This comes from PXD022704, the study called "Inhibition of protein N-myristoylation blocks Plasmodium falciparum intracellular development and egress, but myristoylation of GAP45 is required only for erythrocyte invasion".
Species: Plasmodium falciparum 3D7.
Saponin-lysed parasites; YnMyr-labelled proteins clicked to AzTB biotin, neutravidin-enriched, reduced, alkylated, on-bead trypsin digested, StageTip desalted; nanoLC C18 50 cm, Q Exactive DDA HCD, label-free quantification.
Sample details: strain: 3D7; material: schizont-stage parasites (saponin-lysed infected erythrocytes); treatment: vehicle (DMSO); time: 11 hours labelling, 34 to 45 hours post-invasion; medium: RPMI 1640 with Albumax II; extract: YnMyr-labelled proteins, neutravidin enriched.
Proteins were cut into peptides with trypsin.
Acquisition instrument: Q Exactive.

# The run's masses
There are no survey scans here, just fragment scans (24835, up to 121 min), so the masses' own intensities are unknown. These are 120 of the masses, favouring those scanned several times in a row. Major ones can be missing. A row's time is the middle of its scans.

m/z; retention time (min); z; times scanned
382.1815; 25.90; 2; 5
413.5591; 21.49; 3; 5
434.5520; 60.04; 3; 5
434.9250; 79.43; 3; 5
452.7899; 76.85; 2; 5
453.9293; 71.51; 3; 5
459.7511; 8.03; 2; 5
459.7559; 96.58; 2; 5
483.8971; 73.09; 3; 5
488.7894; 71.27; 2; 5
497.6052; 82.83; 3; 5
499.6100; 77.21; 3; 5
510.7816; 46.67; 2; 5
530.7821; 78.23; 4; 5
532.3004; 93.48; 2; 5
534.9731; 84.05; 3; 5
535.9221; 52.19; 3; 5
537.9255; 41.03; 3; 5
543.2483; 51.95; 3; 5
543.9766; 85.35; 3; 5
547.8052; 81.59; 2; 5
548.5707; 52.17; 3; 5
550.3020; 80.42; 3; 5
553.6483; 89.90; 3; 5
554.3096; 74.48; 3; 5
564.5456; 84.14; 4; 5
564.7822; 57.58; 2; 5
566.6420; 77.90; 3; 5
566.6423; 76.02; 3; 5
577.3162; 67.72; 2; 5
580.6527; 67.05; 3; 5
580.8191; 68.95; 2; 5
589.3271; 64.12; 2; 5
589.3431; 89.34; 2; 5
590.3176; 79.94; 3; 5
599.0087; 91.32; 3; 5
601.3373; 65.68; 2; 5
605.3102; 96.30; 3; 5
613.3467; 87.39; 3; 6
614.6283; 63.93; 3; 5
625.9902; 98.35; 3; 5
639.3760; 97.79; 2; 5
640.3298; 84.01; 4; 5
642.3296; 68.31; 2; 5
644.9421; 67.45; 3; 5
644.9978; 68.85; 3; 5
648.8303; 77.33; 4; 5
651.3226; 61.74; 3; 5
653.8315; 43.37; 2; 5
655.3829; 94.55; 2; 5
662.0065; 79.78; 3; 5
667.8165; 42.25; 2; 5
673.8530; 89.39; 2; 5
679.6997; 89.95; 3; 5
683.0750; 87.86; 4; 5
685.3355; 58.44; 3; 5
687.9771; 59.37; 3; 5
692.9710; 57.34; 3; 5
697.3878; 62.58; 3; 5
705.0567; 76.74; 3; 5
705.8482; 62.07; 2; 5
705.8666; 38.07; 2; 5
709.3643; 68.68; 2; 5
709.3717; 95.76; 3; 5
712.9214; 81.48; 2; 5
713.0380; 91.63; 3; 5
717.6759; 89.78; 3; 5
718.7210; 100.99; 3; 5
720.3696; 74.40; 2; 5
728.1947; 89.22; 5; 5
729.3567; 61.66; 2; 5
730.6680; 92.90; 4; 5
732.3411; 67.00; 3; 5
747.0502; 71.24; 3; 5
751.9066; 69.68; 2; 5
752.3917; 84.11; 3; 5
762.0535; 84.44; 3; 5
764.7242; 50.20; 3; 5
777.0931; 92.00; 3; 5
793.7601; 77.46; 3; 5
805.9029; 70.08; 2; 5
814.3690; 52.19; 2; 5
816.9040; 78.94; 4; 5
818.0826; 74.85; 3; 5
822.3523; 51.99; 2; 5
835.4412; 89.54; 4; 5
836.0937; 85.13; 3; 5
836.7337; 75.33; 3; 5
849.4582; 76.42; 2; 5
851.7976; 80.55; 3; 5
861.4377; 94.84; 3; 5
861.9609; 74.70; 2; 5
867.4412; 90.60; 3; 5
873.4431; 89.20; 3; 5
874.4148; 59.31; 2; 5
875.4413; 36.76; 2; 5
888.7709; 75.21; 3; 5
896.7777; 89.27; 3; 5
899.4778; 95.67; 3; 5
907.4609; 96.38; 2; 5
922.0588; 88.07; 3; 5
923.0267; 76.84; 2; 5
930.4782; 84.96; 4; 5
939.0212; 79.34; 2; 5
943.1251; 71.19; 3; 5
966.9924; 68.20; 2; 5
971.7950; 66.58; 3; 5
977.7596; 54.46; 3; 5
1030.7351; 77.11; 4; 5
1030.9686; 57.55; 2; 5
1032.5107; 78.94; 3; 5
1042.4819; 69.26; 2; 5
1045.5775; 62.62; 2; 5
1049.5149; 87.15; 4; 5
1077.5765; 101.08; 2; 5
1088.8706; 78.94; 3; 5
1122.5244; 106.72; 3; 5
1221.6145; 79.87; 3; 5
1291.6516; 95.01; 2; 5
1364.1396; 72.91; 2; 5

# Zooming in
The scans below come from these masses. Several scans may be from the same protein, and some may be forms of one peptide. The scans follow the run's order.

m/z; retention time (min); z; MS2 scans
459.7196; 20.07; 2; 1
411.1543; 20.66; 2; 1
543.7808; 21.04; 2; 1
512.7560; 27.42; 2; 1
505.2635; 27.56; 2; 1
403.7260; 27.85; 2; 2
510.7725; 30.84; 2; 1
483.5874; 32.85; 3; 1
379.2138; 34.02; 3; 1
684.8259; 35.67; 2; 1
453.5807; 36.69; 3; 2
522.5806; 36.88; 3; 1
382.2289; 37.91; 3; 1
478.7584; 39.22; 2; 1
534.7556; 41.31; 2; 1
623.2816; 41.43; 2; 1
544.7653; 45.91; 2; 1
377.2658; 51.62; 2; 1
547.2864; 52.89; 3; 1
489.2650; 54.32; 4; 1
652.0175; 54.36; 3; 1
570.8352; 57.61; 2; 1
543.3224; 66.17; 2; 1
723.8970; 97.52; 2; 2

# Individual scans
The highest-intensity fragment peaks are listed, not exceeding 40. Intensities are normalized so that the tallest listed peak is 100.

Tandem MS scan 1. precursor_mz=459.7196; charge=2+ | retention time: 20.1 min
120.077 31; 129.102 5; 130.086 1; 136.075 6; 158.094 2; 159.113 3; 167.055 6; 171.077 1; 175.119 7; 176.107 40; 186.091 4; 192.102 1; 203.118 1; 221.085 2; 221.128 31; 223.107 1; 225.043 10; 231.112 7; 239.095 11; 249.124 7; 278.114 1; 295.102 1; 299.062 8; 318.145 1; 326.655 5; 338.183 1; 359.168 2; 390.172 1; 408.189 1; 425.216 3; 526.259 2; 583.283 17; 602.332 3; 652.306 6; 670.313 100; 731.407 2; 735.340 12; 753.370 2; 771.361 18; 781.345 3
Ion assignments: 175.119 [y1+], 338.183 [y2+], 425.216 [y3+], 526.259 [y4+], 583.283 [y5+], 670.313 [y6+], 771.361 [y7+], 249.124 [b2+], 158.094 [y1-NH3+], 408.189 [y3-NH3+], 652.306 [y6-H2O+], 326.655 [y6-H2O++], 231.112 [b2-H2O+], 318.145 [b3-H2O+], 221.128 [a2+], 136.075 [Y immonium]
Rank 1: FTSGTSYR
Estimated confidence: secure

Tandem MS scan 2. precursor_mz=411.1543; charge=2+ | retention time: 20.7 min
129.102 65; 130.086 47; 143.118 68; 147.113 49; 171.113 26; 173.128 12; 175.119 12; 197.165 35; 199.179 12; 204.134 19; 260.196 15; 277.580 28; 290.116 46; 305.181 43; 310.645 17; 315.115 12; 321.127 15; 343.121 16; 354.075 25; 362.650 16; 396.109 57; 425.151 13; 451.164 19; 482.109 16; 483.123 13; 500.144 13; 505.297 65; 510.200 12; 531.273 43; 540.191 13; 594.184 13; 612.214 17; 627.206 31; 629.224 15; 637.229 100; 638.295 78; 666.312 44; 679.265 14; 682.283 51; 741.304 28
Ion assignments: no assignments
Rank 1: unknown

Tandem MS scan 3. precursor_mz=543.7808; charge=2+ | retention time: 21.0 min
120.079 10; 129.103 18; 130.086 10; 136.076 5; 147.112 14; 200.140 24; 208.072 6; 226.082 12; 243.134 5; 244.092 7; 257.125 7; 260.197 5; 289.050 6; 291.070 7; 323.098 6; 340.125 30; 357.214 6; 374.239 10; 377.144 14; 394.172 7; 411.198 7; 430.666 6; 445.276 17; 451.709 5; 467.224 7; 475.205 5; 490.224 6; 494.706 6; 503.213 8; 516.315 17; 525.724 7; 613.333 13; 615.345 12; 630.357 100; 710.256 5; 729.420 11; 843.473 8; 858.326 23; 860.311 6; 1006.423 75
Ion assignments: 147.112 [y1+], 260.197 [y2+], 374.239 [y3+], 445.276 [y4+], 516.315 [y5+], 630.357 [y6+], 729.420 [y7+], 843.473 [y8+], 244.092 [b2+], 129.103 [y1-H2O+], 130.086 [y1-NH3+], 357.214 [y3-NH3+], 613.333 [y6-NH3+], 226.082 [b2-H2O+], 340.125 [b3-H2O+], 257.125 [internal NAA]
Rank 1: ENNVNAANLK
Estimated confidence: secure

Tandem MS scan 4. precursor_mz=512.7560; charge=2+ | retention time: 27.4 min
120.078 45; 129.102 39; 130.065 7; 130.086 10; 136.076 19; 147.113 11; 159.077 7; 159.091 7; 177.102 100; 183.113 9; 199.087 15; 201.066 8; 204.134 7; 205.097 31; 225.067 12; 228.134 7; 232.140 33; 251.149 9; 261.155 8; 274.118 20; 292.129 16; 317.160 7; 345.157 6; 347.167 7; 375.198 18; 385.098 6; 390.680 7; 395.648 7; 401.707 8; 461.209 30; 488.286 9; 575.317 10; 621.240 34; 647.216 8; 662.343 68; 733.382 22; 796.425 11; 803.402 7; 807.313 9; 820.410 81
Ion assignments: 147.113 [y1+], 261.155 [y2+], 375.198 [y3+], 488.286 [y4+], 575.317 [y5+], 662.343 [y6+], 733.382 [y7+], 820.410 [y8+], 205.097 [b2+], 292.129 [b3+], 129.102 [y1-H2O+], 130.086 [y1-NH3+], 401.707 [y8-H2O++], 274.118 [b3-H2O+], 345.157 [b4-H2O+], 177.102 [a2+], 159.077 [internal SA], 228.134 [internal LN]
Rank 1: GFSASSLNNK
Estimated confidence: secure

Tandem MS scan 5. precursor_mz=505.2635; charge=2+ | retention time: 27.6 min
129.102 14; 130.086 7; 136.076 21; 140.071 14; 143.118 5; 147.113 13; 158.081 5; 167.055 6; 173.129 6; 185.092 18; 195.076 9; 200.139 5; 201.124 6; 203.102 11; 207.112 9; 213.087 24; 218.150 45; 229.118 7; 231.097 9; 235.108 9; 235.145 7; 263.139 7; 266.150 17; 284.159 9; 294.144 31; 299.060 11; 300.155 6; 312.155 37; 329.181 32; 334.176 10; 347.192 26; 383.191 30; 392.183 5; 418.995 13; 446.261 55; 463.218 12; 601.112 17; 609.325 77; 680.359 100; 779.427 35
Ion assignments: 147.113 [y1+], 218.150 [y2+], 347.192 [y3+], 446.261 [y4+], 609.325 [y5+], 680.359 [y6+], 779.427 [y7+], 231.097 [b2+], 129.102 [y1-H2O+], 130.086 [y1-NH3+], 200.139 [y2-H2O+], 201.124 [y2-NH3+], 329.181 [y3-H2O+], 213.087 [b2-H2O+], 312.155 [b3-H2O+], 383.191 [b4-H2O+], 203.102 [a2+], 207.112 [internal AY-CO], 229.118 [internal VE], 235.108 [internal AY], 235.145 [internal YV-CO], 263.139 [internal YV], 300.155 [internal VEA], 334.176 [internal VAY], 392.183 [internal YVE], 463.218 [internal AYVE], 136.076 [Y immonium]
Rank 1: ETVAYVEAK
Estimated confidence: secure

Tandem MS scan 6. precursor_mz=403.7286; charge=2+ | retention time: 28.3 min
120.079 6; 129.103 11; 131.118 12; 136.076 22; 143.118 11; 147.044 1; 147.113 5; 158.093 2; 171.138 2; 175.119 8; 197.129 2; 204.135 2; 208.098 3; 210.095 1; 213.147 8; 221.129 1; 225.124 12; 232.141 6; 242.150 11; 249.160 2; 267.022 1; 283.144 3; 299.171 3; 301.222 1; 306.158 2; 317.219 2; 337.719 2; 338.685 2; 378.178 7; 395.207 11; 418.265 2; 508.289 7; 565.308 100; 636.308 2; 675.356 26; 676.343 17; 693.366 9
Ion assignments: 175.119 [y1+], 232.141 [y2+], 395.207 [y3+], 508.289 [y4+], 565.308 [y5+], 693.366 [y6+], 242.150 [b2+], 299.171 [b3+], 158.093 [y1-NH3+], 378.178 [y3-NH3+], 676.343 [y6-NH3+], 225.124 [b2-NH3+], 136.076 [Y immonium]
Rank 1: LQGIYGR
Estimated confidence: secure

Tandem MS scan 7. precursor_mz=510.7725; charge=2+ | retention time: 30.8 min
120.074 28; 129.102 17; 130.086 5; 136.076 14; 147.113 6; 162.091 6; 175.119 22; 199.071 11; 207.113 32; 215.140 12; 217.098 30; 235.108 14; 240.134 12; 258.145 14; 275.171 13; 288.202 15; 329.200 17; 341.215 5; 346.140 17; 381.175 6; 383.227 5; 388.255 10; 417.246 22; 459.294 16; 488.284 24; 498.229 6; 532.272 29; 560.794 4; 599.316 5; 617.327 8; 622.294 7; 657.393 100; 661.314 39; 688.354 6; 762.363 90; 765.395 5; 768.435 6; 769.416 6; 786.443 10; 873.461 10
Ion assignments: 147.113 [y1+], 275.171 [y2+], 388.255 [y3+], 459.294 [y4+], 657.393 [y6+], 329.200 [y6++], 786.443 [y7+], 873.461 [y8+], 235.108 [b2+], 129.102 [y1-H2O+], 130.086 [y1-NH3+], 258.145 [y2-NH3+], 768.435 [y7-H2O+], 769.416 [y7-NH3+], 217.098 [b2-H2O+], 346.140 [b3-H2O+], 207.113 [a2+], 383.227 [internal PTAI]
Rank 1: FSEPTAIQK
Estimated confidence: secure

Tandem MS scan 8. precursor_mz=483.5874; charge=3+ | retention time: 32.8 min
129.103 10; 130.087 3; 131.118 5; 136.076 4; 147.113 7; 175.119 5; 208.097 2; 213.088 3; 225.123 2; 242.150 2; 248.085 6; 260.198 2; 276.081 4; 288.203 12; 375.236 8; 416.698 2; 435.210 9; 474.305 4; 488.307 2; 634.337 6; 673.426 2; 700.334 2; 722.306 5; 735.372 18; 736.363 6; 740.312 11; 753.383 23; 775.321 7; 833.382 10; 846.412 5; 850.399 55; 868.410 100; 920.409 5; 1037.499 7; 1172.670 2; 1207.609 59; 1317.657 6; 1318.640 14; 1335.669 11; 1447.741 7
Against scan 6, this peptide measures about 642.30 Da heavier. The peaks in common include scan 6's b2+ and y1+. Shifted by that mass: that scan's y3+ to 1037.499 (y8+ here), y5+ to 1207.609 (y10+ here), y6+ to 1335.669 (y11+ here).
Ion assignments: 175.119 [y1+], 288.203 [y2+], 1037.499 [y8+], 1207.609 [y10+], 1335.669 [y11+], 242.150 [b2+], 1317.657 [y11-H2O+], 1318.640 [y11-NH3+], 225.123 [b2-NH3+], 136.076 [Y immonium]
Rank 1: LQGIYGRDEEIR
Estimated confidence: probable
Likely co-fragmented peptide: IKGTLSPDC(cam)VVTR, charge 3, m/z 482.60; its peaks: 375.236 [y3+], 474.305 [y4+], 634.337 [y5+], 846.412 [y7+]

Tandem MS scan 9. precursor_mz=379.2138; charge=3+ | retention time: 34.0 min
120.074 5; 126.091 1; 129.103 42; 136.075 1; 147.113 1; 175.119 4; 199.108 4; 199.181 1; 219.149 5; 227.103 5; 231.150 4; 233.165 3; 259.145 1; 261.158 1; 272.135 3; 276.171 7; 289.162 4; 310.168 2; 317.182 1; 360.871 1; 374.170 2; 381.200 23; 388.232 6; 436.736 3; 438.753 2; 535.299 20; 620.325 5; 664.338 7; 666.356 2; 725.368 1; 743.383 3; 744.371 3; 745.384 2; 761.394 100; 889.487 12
Ion assignments: 175.119 [y1+], 289.162 [y2+], 388.232 [y3+], 535.299 [y4+], 664.338 [y5+], 761.394 [y6+], 381.200 [y6++], 889.487 [y7+], 272.135 [y2-NH3+], 743.383 [y6-H2O+], 744.371 [y6-NH3+], 436.736 [y7-NH3++], 219.149 [a2+], 199.108 [internal PE-CO], 227.103 [internal PE], 276.171 [internal FK], 374.170 [internal PEF]
Rank 1: VFKPEFVNR
Estimated confidence: secure

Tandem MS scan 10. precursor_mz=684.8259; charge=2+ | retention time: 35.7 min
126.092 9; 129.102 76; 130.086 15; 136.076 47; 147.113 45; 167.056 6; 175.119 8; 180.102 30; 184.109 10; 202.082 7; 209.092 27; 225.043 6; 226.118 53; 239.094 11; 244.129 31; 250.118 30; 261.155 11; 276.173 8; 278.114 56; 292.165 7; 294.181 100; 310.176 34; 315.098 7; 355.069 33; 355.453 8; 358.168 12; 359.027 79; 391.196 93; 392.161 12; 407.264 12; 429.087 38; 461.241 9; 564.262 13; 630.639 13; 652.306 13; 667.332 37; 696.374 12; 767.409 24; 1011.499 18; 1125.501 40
Ion assignments: 147.113 [y1+], 310.176 [y2+], 696.374 [y5+], 767.409 [y6+], 244.129 [b2+], 358.168 [b3+], 129.102 [y1-H2O+], 130.086 [y1-NH3+], 292.165 [y2-H2O+], 226.118 [b2-H2O+], 136.076 [Y immonium]
Rank 1: DKNDEALC(cam)IYK
Estimated confidence: probable

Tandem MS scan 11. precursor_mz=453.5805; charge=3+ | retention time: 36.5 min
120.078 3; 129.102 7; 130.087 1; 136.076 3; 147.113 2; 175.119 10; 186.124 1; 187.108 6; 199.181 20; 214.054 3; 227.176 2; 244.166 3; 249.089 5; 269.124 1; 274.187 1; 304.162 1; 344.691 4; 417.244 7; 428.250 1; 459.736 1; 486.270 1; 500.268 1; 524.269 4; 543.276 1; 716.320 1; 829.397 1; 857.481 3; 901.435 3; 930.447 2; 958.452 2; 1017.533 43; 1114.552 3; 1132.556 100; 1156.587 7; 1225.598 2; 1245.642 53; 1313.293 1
Ion assignments: 175.119 [y1+], 304.162 [y2+], 417.244 [y3+], 344.691 [y5++], 459.736 [y7++], 1017.533 [y8+], 1132.556 [y9+], 1245.642 [y10+], 227.176 [b2+], 901.435 [y7-NH3+], 500.268 [y8-H2O++], 1114.552 [y9-H2O+], 199.181 [a2+], 486.270 [internal VTER]
Rank 1: IIDVTERDIER
Estimated confidence: secure

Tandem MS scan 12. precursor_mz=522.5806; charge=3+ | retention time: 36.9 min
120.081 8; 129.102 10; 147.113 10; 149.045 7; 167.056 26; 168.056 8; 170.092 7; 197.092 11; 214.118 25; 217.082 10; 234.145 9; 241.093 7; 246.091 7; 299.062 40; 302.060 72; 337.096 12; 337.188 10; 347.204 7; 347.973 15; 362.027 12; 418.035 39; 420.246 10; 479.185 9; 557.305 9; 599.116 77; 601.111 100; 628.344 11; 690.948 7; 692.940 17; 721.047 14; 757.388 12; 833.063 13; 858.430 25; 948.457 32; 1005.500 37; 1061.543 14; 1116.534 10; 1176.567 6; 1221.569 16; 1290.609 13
Ion assignments: 147.113 [y1+], 234.145 [y2+], 420.246 [y4+], 557.305 [y5+], 628.344 [y6+], 757.388 [y7+], 858.430 [y8+], 1005.500 [y9+], 1221.569 [y11+], 214.118 [b2+], 129.102 [y1-H2O+], 1116.534 [y10-H2O+], 197.092 [b2-NH3+], 120.081 [F immonium]
Rank 1: VNMSEFTEAHSVSK
Estimated confidence: secure

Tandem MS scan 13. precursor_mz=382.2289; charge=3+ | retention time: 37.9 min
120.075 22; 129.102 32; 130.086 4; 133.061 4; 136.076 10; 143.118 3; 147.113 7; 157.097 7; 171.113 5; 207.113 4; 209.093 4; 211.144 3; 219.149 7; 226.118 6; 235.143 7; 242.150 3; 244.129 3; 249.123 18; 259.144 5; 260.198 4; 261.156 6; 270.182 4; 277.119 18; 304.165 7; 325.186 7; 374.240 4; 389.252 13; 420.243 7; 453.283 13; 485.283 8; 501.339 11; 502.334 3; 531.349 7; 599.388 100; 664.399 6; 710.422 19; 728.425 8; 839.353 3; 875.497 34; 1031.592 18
Ion assignments: 147.113 [y1+], 389.252 [y3+], 502.334 [y4+], 599.388 [y5+], 728.425 [y6+], 875.497 [y7+], 1031.592 [y9+], 171.113 [b2+], 270.182 [b3+], 129.102 [y1-H2O+], 130.086 [y1-NH3+], 710.422 [y6-H2O+], 143.118 [a2+], 157.097 [internal GV], 211.144 [internal PL], 249.123 [internal FE-CO], 277.119 [internal FE], 304.165 [internal GVF], 325.186 [internal PLN], 453.283 [internal PLNK]
Rank 1: IGVFEPLNKK
Estimated confidence: probable

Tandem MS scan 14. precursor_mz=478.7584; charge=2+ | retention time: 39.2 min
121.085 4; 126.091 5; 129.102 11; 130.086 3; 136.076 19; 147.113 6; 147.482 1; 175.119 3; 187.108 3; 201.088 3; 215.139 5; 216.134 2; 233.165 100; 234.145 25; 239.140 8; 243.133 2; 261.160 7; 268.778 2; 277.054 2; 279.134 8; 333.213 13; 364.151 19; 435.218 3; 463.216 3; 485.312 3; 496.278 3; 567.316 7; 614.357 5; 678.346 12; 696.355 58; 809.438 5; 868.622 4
Ion assignments: 147.113 [y1+], 234.145 [y2+], 333.213 [y3+], 496.278 [y4+], 567.316 [y5+], 696.355 [y6+], 809.438 [y7+], 261.160 [b2+], 129.102 [y1-H2O+], 130.086 [y1-NH3+], 216.134 [y2-H2O+], 678.346 [y6-H2O+], 233.165 [a2+], 187.108 [internal VS], 201.088 [internal EA], 215.139 [internal IE-CO], 243.133 [internal IE], 364.151 [internal EAY], 463.216 [internal EAYV], 136.076 [Y immonium]
Rank 1: FIEAYVSK
Estimated confidence: secure

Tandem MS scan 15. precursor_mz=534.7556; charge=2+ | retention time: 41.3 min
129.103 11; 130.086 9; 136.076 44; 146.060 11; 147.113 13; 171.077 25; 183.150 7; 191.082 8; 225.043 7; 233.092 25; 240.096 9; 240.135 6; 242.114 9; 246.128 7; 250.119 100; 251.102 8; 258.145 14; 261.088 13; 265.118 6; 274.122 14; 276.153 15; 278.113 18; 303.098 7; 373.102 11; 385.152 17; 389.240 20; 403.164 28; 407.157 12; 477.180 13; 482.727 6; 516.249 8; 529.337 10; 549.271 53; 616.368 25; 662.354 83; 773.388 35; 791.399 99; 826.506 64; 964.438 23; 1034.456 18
Ion assignments: 147.113 [y1+], 276.153 [y2+], 389.240 [y3+], 549.271 [y4+], 662.354 [y5+], 791.399 [y6+], 278.113 [b2+], 407.157 [b3+], 129.103 [y1-H2O+], 130.086 [y1-NH3+], 258.145 [y2-H2O+], 773.388 [y6-H2O+], 261.088 [b2-NH3+], 250.119 [a2+], 246.128 [internal IC(cam)-CO], 274.122 [internal IC(cam)], 385.152 [internal EIC(cam)-H2O], 403.164 [internal EIC(cam)], 516.249 [internal EIC(cam)L], 136.076 [Y immonium]
Rank 1: NYEIC(cam)LEK
Estimated confidence: secure

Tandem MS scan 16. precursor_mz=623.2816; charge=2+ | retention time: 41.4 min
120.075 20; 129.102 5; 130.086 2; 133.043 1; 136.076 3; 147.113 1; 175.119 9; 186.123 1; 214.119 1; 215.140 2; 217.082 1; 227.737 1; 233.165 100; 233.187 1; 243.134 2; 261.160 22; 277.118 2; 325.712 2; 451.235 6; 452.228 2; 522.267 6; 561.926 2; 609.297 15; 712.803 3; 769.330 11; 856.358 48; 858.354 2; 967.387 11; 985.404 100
Ion assignments: 175.119 [y1+], 451.235 [y3+], 522.267 [y4+], 609.297 [y5+], 769.330 [y6+], 856.358 [y7+], 985.404 [y8+], 261.160 [b2+], 967.387 [y8-H2O+], 233.165 [a2+], 215.140 [internal IE-CO], 217.082 [internal ES], 243.134 [internal IE], 277.118 [internal FE], 133.043 [C(cam) immonium]
Rank 1: FIESC(cam)SAFER
Estimated confidence: secure

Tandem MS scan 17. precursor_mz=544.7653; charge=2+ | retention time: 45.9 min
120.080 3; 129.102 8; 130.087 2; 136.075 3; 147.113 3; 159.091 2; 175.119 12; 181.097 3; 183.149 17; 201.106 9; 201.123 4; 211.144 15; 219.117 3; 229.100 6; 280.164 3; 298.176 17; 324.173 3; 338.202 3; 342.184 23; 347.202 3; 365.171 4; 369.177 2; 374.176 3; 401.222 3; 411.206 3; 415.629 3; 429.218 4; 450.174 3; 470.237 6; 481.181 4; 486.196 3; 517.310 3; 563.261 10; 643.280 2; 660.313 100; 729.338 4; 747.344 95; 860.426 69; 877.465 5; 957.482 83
Ion assignments: 175.119 [y1+], 450.174 [y3+], 563.261 [y4+], 660.313 [y5+], 747.344 [y6+], 374.176 [y6++], 860.426 [y7+], 957.482 [y8+], 229.100 [b2+], 342.184 [b3+], 429.218 [b4+], 643.280 [y5-NH3+], 729.338 [y6-H2O+], 365.171 [y6-H2O++], 470.237 [y8-H2O++], 324.173 [b3-H2O+], 411.206 [b4-H2O+], 201.106 [a2+], 401.222 [a4+], 183.149 [internal PL-CO], 201.123 [internal LS], 211.144 [internal PL], 280.164 [internal PLS-H2O], 298.176 [internal PLS]
Rank 1: MPLSPLC(cam)DR
Estimated confidence: secure

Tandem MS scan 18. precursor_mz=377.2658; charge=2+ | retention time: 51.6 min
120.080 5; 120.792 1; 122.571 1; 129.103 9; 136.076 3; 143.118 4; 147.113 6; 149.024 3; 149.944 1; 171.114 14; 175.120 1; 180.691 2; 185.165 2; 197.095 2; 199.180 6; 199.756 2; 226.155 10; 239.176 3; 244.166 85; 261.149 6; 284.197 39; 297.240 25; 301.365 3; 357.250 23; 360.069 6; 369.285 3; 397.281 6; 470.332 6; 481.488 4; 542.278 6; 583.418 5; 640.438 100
Ion assignments: 147.113 [y1+], 244.166 [y2+], 357.250 [y3+], 470.332 [y4+], 583.418 [y5+], 640.438 [y6+], 171.114 [b2+], 284.197 [b3+], 397.281 [b4+], 129.103 [y1-H2O+], 226.155 [y2-H2O+], 143.118 [a2+], 369.285 [a4+]
Rank 1: IGLILPK
Estimated confidence: secure

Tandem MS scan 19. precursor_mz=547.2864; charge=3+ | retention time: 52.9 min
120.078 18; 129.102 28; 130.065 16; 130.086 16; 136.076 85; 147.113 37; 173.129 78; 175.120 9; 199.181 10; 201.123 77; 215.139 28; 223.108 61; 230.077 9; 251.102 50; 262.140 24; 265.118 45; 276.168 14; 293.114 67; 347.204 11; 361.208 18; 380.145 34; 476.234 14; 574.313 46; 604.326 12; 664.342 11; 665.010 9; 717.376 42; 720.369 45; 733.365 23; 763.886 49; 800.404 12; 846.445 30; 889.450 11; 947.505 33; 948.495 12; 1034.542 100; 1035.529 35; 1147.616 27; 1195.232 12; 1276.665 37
Ion assignments: 147.113 [y1+], 262.140 [y2+], 361.208 [y3+], 476.234 [y4+], 604.326 [y5+], 733.365 [y6+], 846.445 [y7+], 947.505 [y8+], 1034.542 [y9+], 1147.616 [y10+], 574.313 [y10++], 1276.665 [y11+], 720.369 [y12++], 763.886 [y13++], 201.123 [b2+], 129.102 [y1-H2O+], 130.086 [y1-NH3+], 173.129 [a2+], 215.139 [internal TL], 223.108 [internal SY-CO], 251.102 [internal SY], 265.118 [internal YE-CO], 293.114 [internal YE], 380.145 [internal SYE], 136.076 [Y immonium]
Rank 1: LSYEISTLEKDVDK
Estimated confidence: secure

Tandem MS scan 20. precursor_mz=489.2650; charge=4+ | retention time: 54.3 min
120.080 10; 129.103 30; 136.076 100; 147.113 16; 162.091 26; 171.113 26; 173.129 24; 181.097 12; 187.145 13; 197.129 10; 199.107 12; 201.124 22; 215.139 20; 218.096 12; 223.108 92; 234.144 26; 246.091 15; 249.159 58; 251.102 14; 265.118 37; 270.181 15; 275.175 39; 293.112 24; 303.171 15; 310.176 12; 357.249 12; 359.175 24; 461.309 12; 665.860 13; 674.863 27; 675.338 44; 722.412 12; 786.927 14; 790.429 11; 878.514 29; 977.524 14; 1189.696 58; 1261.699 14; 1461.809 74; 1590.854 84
Against scan 19, the neutral mass is about 314.19 Da heavier. Recurring here: that scan's b2+ and y1+. Shifted by that mass: scan 19's y4+ to 790.429 (y7+ here), y8+ to 1261.699 (y11+ here), y10+ to 1461.809 (y13+ here), y11+ to 1590.854 (y14+ here).
Ion assignments: 147.113 [y1+], 234.144 [y2+], 461.309 [y4+], 790.429 [y7+], 1261.699 [y11+], 674.863 [y12++], 1461.809 [y13+], 1590.854 [y14+], 201.124 [b2+], 129.103 [y1-H2O+], 665.860 [y12-H2O++], 722.412 [y13-H2O++], 786.927 [y14-H2O++], 675.338 [b6-H2O+], 173.129 [a2+], 977.524 [precursor++], 187.145 [internal TL-CO], 197.129 [internal TL-H2O], 215.139 [internal TL], 223.108 [internal SY-CO], 251.102 [internal SY], 265.118 [internal YE-CO], 293.112 [internal YE], 136.076 [Y immonium]
Rank 1: LSYEISTLEKDVDKVSK
Estimated confidence: secure

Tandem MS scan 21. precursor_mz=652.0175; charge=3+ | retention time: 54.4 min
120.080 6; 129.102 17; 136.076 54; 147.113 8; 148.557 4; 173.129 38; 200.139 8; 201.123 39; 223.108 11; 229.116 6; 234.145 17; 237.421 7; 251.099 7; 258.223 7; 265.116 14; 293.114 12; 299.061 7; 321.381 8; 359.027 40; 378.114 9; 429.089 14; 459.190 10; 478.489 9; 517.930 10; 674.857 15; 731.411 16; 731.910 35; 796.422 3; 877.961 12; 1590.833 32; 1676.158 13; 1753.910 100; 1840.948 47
The same neutral mass as scan 20, at another charge and at about the same time. Shared peaks include that scan's b2+, y1+, y2+, y12++ and y14+.
Ion assignments: 147.113 [y1+], 234.145 [y2+], 674.857 [y12++], 731.411 [y13++], 1590.833 [y14+], 1753.910 [y15+], 1840.948 [y16+], 201.123 [b2+], 129.102 [y1-H2O+], 173.129 [a2+], 265.116 [internal YE-CO], 293.114 [internal YE], 136.076 [Y immonium]
Rank 1: LSYEISTLEKDVDKVSK
Estimated confidence: probable

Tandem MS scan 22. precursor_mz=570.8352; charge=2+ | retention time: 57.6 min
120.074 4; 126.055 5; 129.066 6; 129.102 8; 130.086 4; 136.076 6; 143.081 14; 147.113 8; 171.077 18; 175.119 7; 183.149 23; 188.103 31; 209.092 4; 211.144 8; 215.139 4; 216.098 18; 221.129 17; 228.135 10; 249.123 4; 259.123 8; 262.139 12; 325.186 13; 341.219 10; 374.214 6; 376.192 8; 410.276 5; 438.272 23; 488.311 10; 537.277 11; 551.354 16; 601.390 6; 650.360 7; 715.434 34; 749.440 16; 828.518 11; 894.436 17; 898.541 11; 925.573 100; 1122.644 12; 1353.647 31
Ion assignments: 147.113 [y1+], 262.139 [y2+], 488.311 [y4+], 601.390 [y5+], 715.434 [y6+], 828.518 [y7+], 925.573 [y8+], 216.098 [b2+], 129.102 [y1-H2O+], 130.086 [y1-NH3+], 188.103 [a2+], 183.149 [internal PI-CO], 211.144 [internal PI], 228.135 [internal IN], 325.186 [internal PIN], 341.219 [internal INL], 438.272 [internal PINL], 551.354 [internal PINLI]
Rank 1: NTPINLIIDK
Estimated confidence: secure

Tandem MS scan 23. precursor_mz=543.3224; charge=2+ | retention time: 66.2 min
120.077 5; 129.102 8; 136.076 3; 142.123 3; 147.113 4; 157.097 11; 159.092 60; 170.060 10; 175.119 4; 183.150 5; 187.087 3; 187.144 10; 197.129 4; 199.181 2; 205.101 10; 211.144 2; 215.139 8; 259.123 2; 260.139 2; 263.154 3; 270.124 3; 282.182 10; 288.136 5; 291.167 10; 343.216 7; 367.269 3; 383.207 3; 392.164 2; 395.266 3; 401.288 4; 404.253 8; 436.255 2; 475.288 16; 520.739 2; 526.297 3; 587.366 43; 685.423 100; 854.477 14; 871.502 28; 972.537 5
Ion assignments: 147.113 [y1+], 291.167 [y3+], 404.253 [y4+], 475.288 [y5+], 685.423 [y7+], 343.216 [y7++], 871.502 [y8+], 436.255 [y8++], 215.139 [b2+], 129.102 [y1-H2O+], 854.477 [y8-NH3+], 197.129 [b2-H2O+], 383.207 [b3-H2O+], 187.144 [a2+], 183.150 [internal PI-CO], 211.144 [internal PI], 260.139 [internal TW-CO], 270.124 [internal TW-H2O], 282.182 [internal PIA], 288.136 [internal TW], 395.266 [internal PIAL], 159.092 [W immonium]
Rank 1: ITWPIALSGK
Estimated confidence: secure

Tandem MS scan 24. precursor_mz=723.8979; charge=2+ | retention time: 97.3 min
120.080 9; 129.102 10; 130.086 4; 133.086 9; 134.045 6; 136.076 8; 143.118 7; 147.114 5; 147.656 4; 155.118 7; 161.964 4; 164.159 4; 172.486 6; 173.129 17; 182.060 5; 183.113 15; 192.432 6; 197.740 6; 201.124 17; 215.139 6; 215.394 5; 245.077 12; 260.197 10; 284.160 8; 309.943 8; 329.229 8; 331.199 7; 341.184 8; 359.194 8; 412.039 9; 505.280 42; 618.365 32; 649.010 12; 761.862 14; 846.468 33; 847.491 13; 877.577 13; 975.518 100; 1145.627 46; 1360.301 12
Ion assignments: 147.114 [y1+], 260.197 [y2+], 505.280 [y4+], 618.365 [y5+], 846.468 [y7+], 975.518 [y8+], 1145.627 [y10+], 201.124 [b2+], 359.194 [b4+], 129.102 [y1-H2O+], 130.086 [y1-NH3+], 183.113 [b2-H2O+], 284.160 [b3-H2O+], 341.184 [b4-H2O+], 173.129 [a2+], 331.199 [a4+], 245.077 [internal ED]
Rank 1: ISTGIEDLINMLK
Estimated confidence: secure

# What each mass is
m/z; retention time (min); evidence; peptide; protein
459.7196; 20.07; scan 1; FTSGTSYR; Heat shock protein 101 (Q8IIJ8)
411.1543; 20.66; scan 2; unknown; -
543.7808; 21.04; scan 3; ENNVNAANLK; Heat shock protein 101 (Q8IIJ8)
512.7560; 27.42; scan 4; GFSASSLNNK; Diacylglycerol kinase (Q8IKC5)
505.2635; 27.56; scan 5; ETVAYVEAK; Heat shock protein 101 (Q8IIJ8)
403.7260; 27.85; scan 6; LQGIYGR; Heat shock protein 101 (Q8IIJ8)
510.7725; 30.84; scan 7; FSEPTAIQK; RNA helicase (Q8I5E7)
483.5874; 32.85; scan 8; LQGIYGRDEEIR; Heat shock protein 101 (Q8IIJ8)
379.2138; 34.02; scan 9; VFKPEFVNR; Heat shock protein 101 (Q8IIJ8)
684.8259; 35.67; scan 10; DKNDEALC(cam)IYK; ER membrane protein complex subunit 2 (Q8ILZ5)
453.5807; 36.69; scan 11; IIDVTERDIER; Heat shock protein 101 (Q8IIJ8)
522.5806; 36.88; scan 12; VNMSEFTEAHSVSK; Heat shock protein 101 (Q8IIJ8)
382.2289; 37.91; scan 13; IGVFEPLNKK; Heat shock protein 101 (Q8IIJ8)
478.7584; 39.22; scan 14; FIEAYVSK; PDEbeta
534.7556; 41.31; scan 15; NYEIC(cam)LEK; ER membrane protein complex subunit 2 (Q8ILZ5)
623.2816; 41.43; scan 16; FIESC(cam)SAFER; Heat shock protein 101 (Q8IIJ8)
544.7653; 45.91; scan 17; MPLSPLC(cam)DR; PDEbeta
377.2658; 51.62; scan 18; IGLILPK; Diacylglycerol kinase (Q8IKC5)
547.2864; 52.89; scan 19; LSYEISTLEKDVDK; Heat shock protein 101 (Q8IIJ8)
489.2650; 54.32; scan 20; LSYEISTLEKDVDKVSK; Heat shock protein 101 (Q8IIJ8)
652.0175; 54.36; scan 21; LSYEISTLEKDVDKVSK; Heat shock protein 101 (Q8IIJ8)
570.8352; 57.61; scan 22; NTPINLIIDK; Diacylglycerol kinase (Q8IKC5)
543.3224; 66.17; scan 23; ITWPIALSGK; RNA helicase (Q8I5E7)
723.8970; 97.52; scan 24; ISTGIEDLINMLK; PDEbeta

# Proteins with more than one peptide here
- Scans 1, 3, 5, 6, 8, 9, 11, 12, 13, 16, 19, 20 and 21: 12 peptides of Heat shock protein 101 (PF3D7_1116800, Q8IIJ8). These scans cover residues 81-90, 206-217, 274-281, 351-360, 440-467, 546-554, 665-678, 792-800 and 804-813 of its 906 residues.
- Scans 4, 18 and 22: 3 peptides of Diacylglycerol kinase (PF3D7_1471400, Q8IKC5). These scans cover residues 71-80, 313-322 and 394-400 of its 499 residues.
- Scans 7 and 23: 2 peptides of RNA helicase (PF3D7_1227100, Q8I5E7). These scans cover residues 307-325 of its 742 residues.
- Scans 10 and 15: 2 peptides of ER membrane protein complex subunit 2 (PF3D7_1410000, Q8ILZ5). These scans cover residues 20-27 and 103-113 of its 292 residues.
- Scans 14, 17 and 24: 3 peptides of Dual 3',5'-cyclic-AMP and -GMP phosphodiesterase beta (PDEbeta, Q8I6Z7). These scans cover residues 650-662, 721-728 and 1034-1042 of its 1139 residues.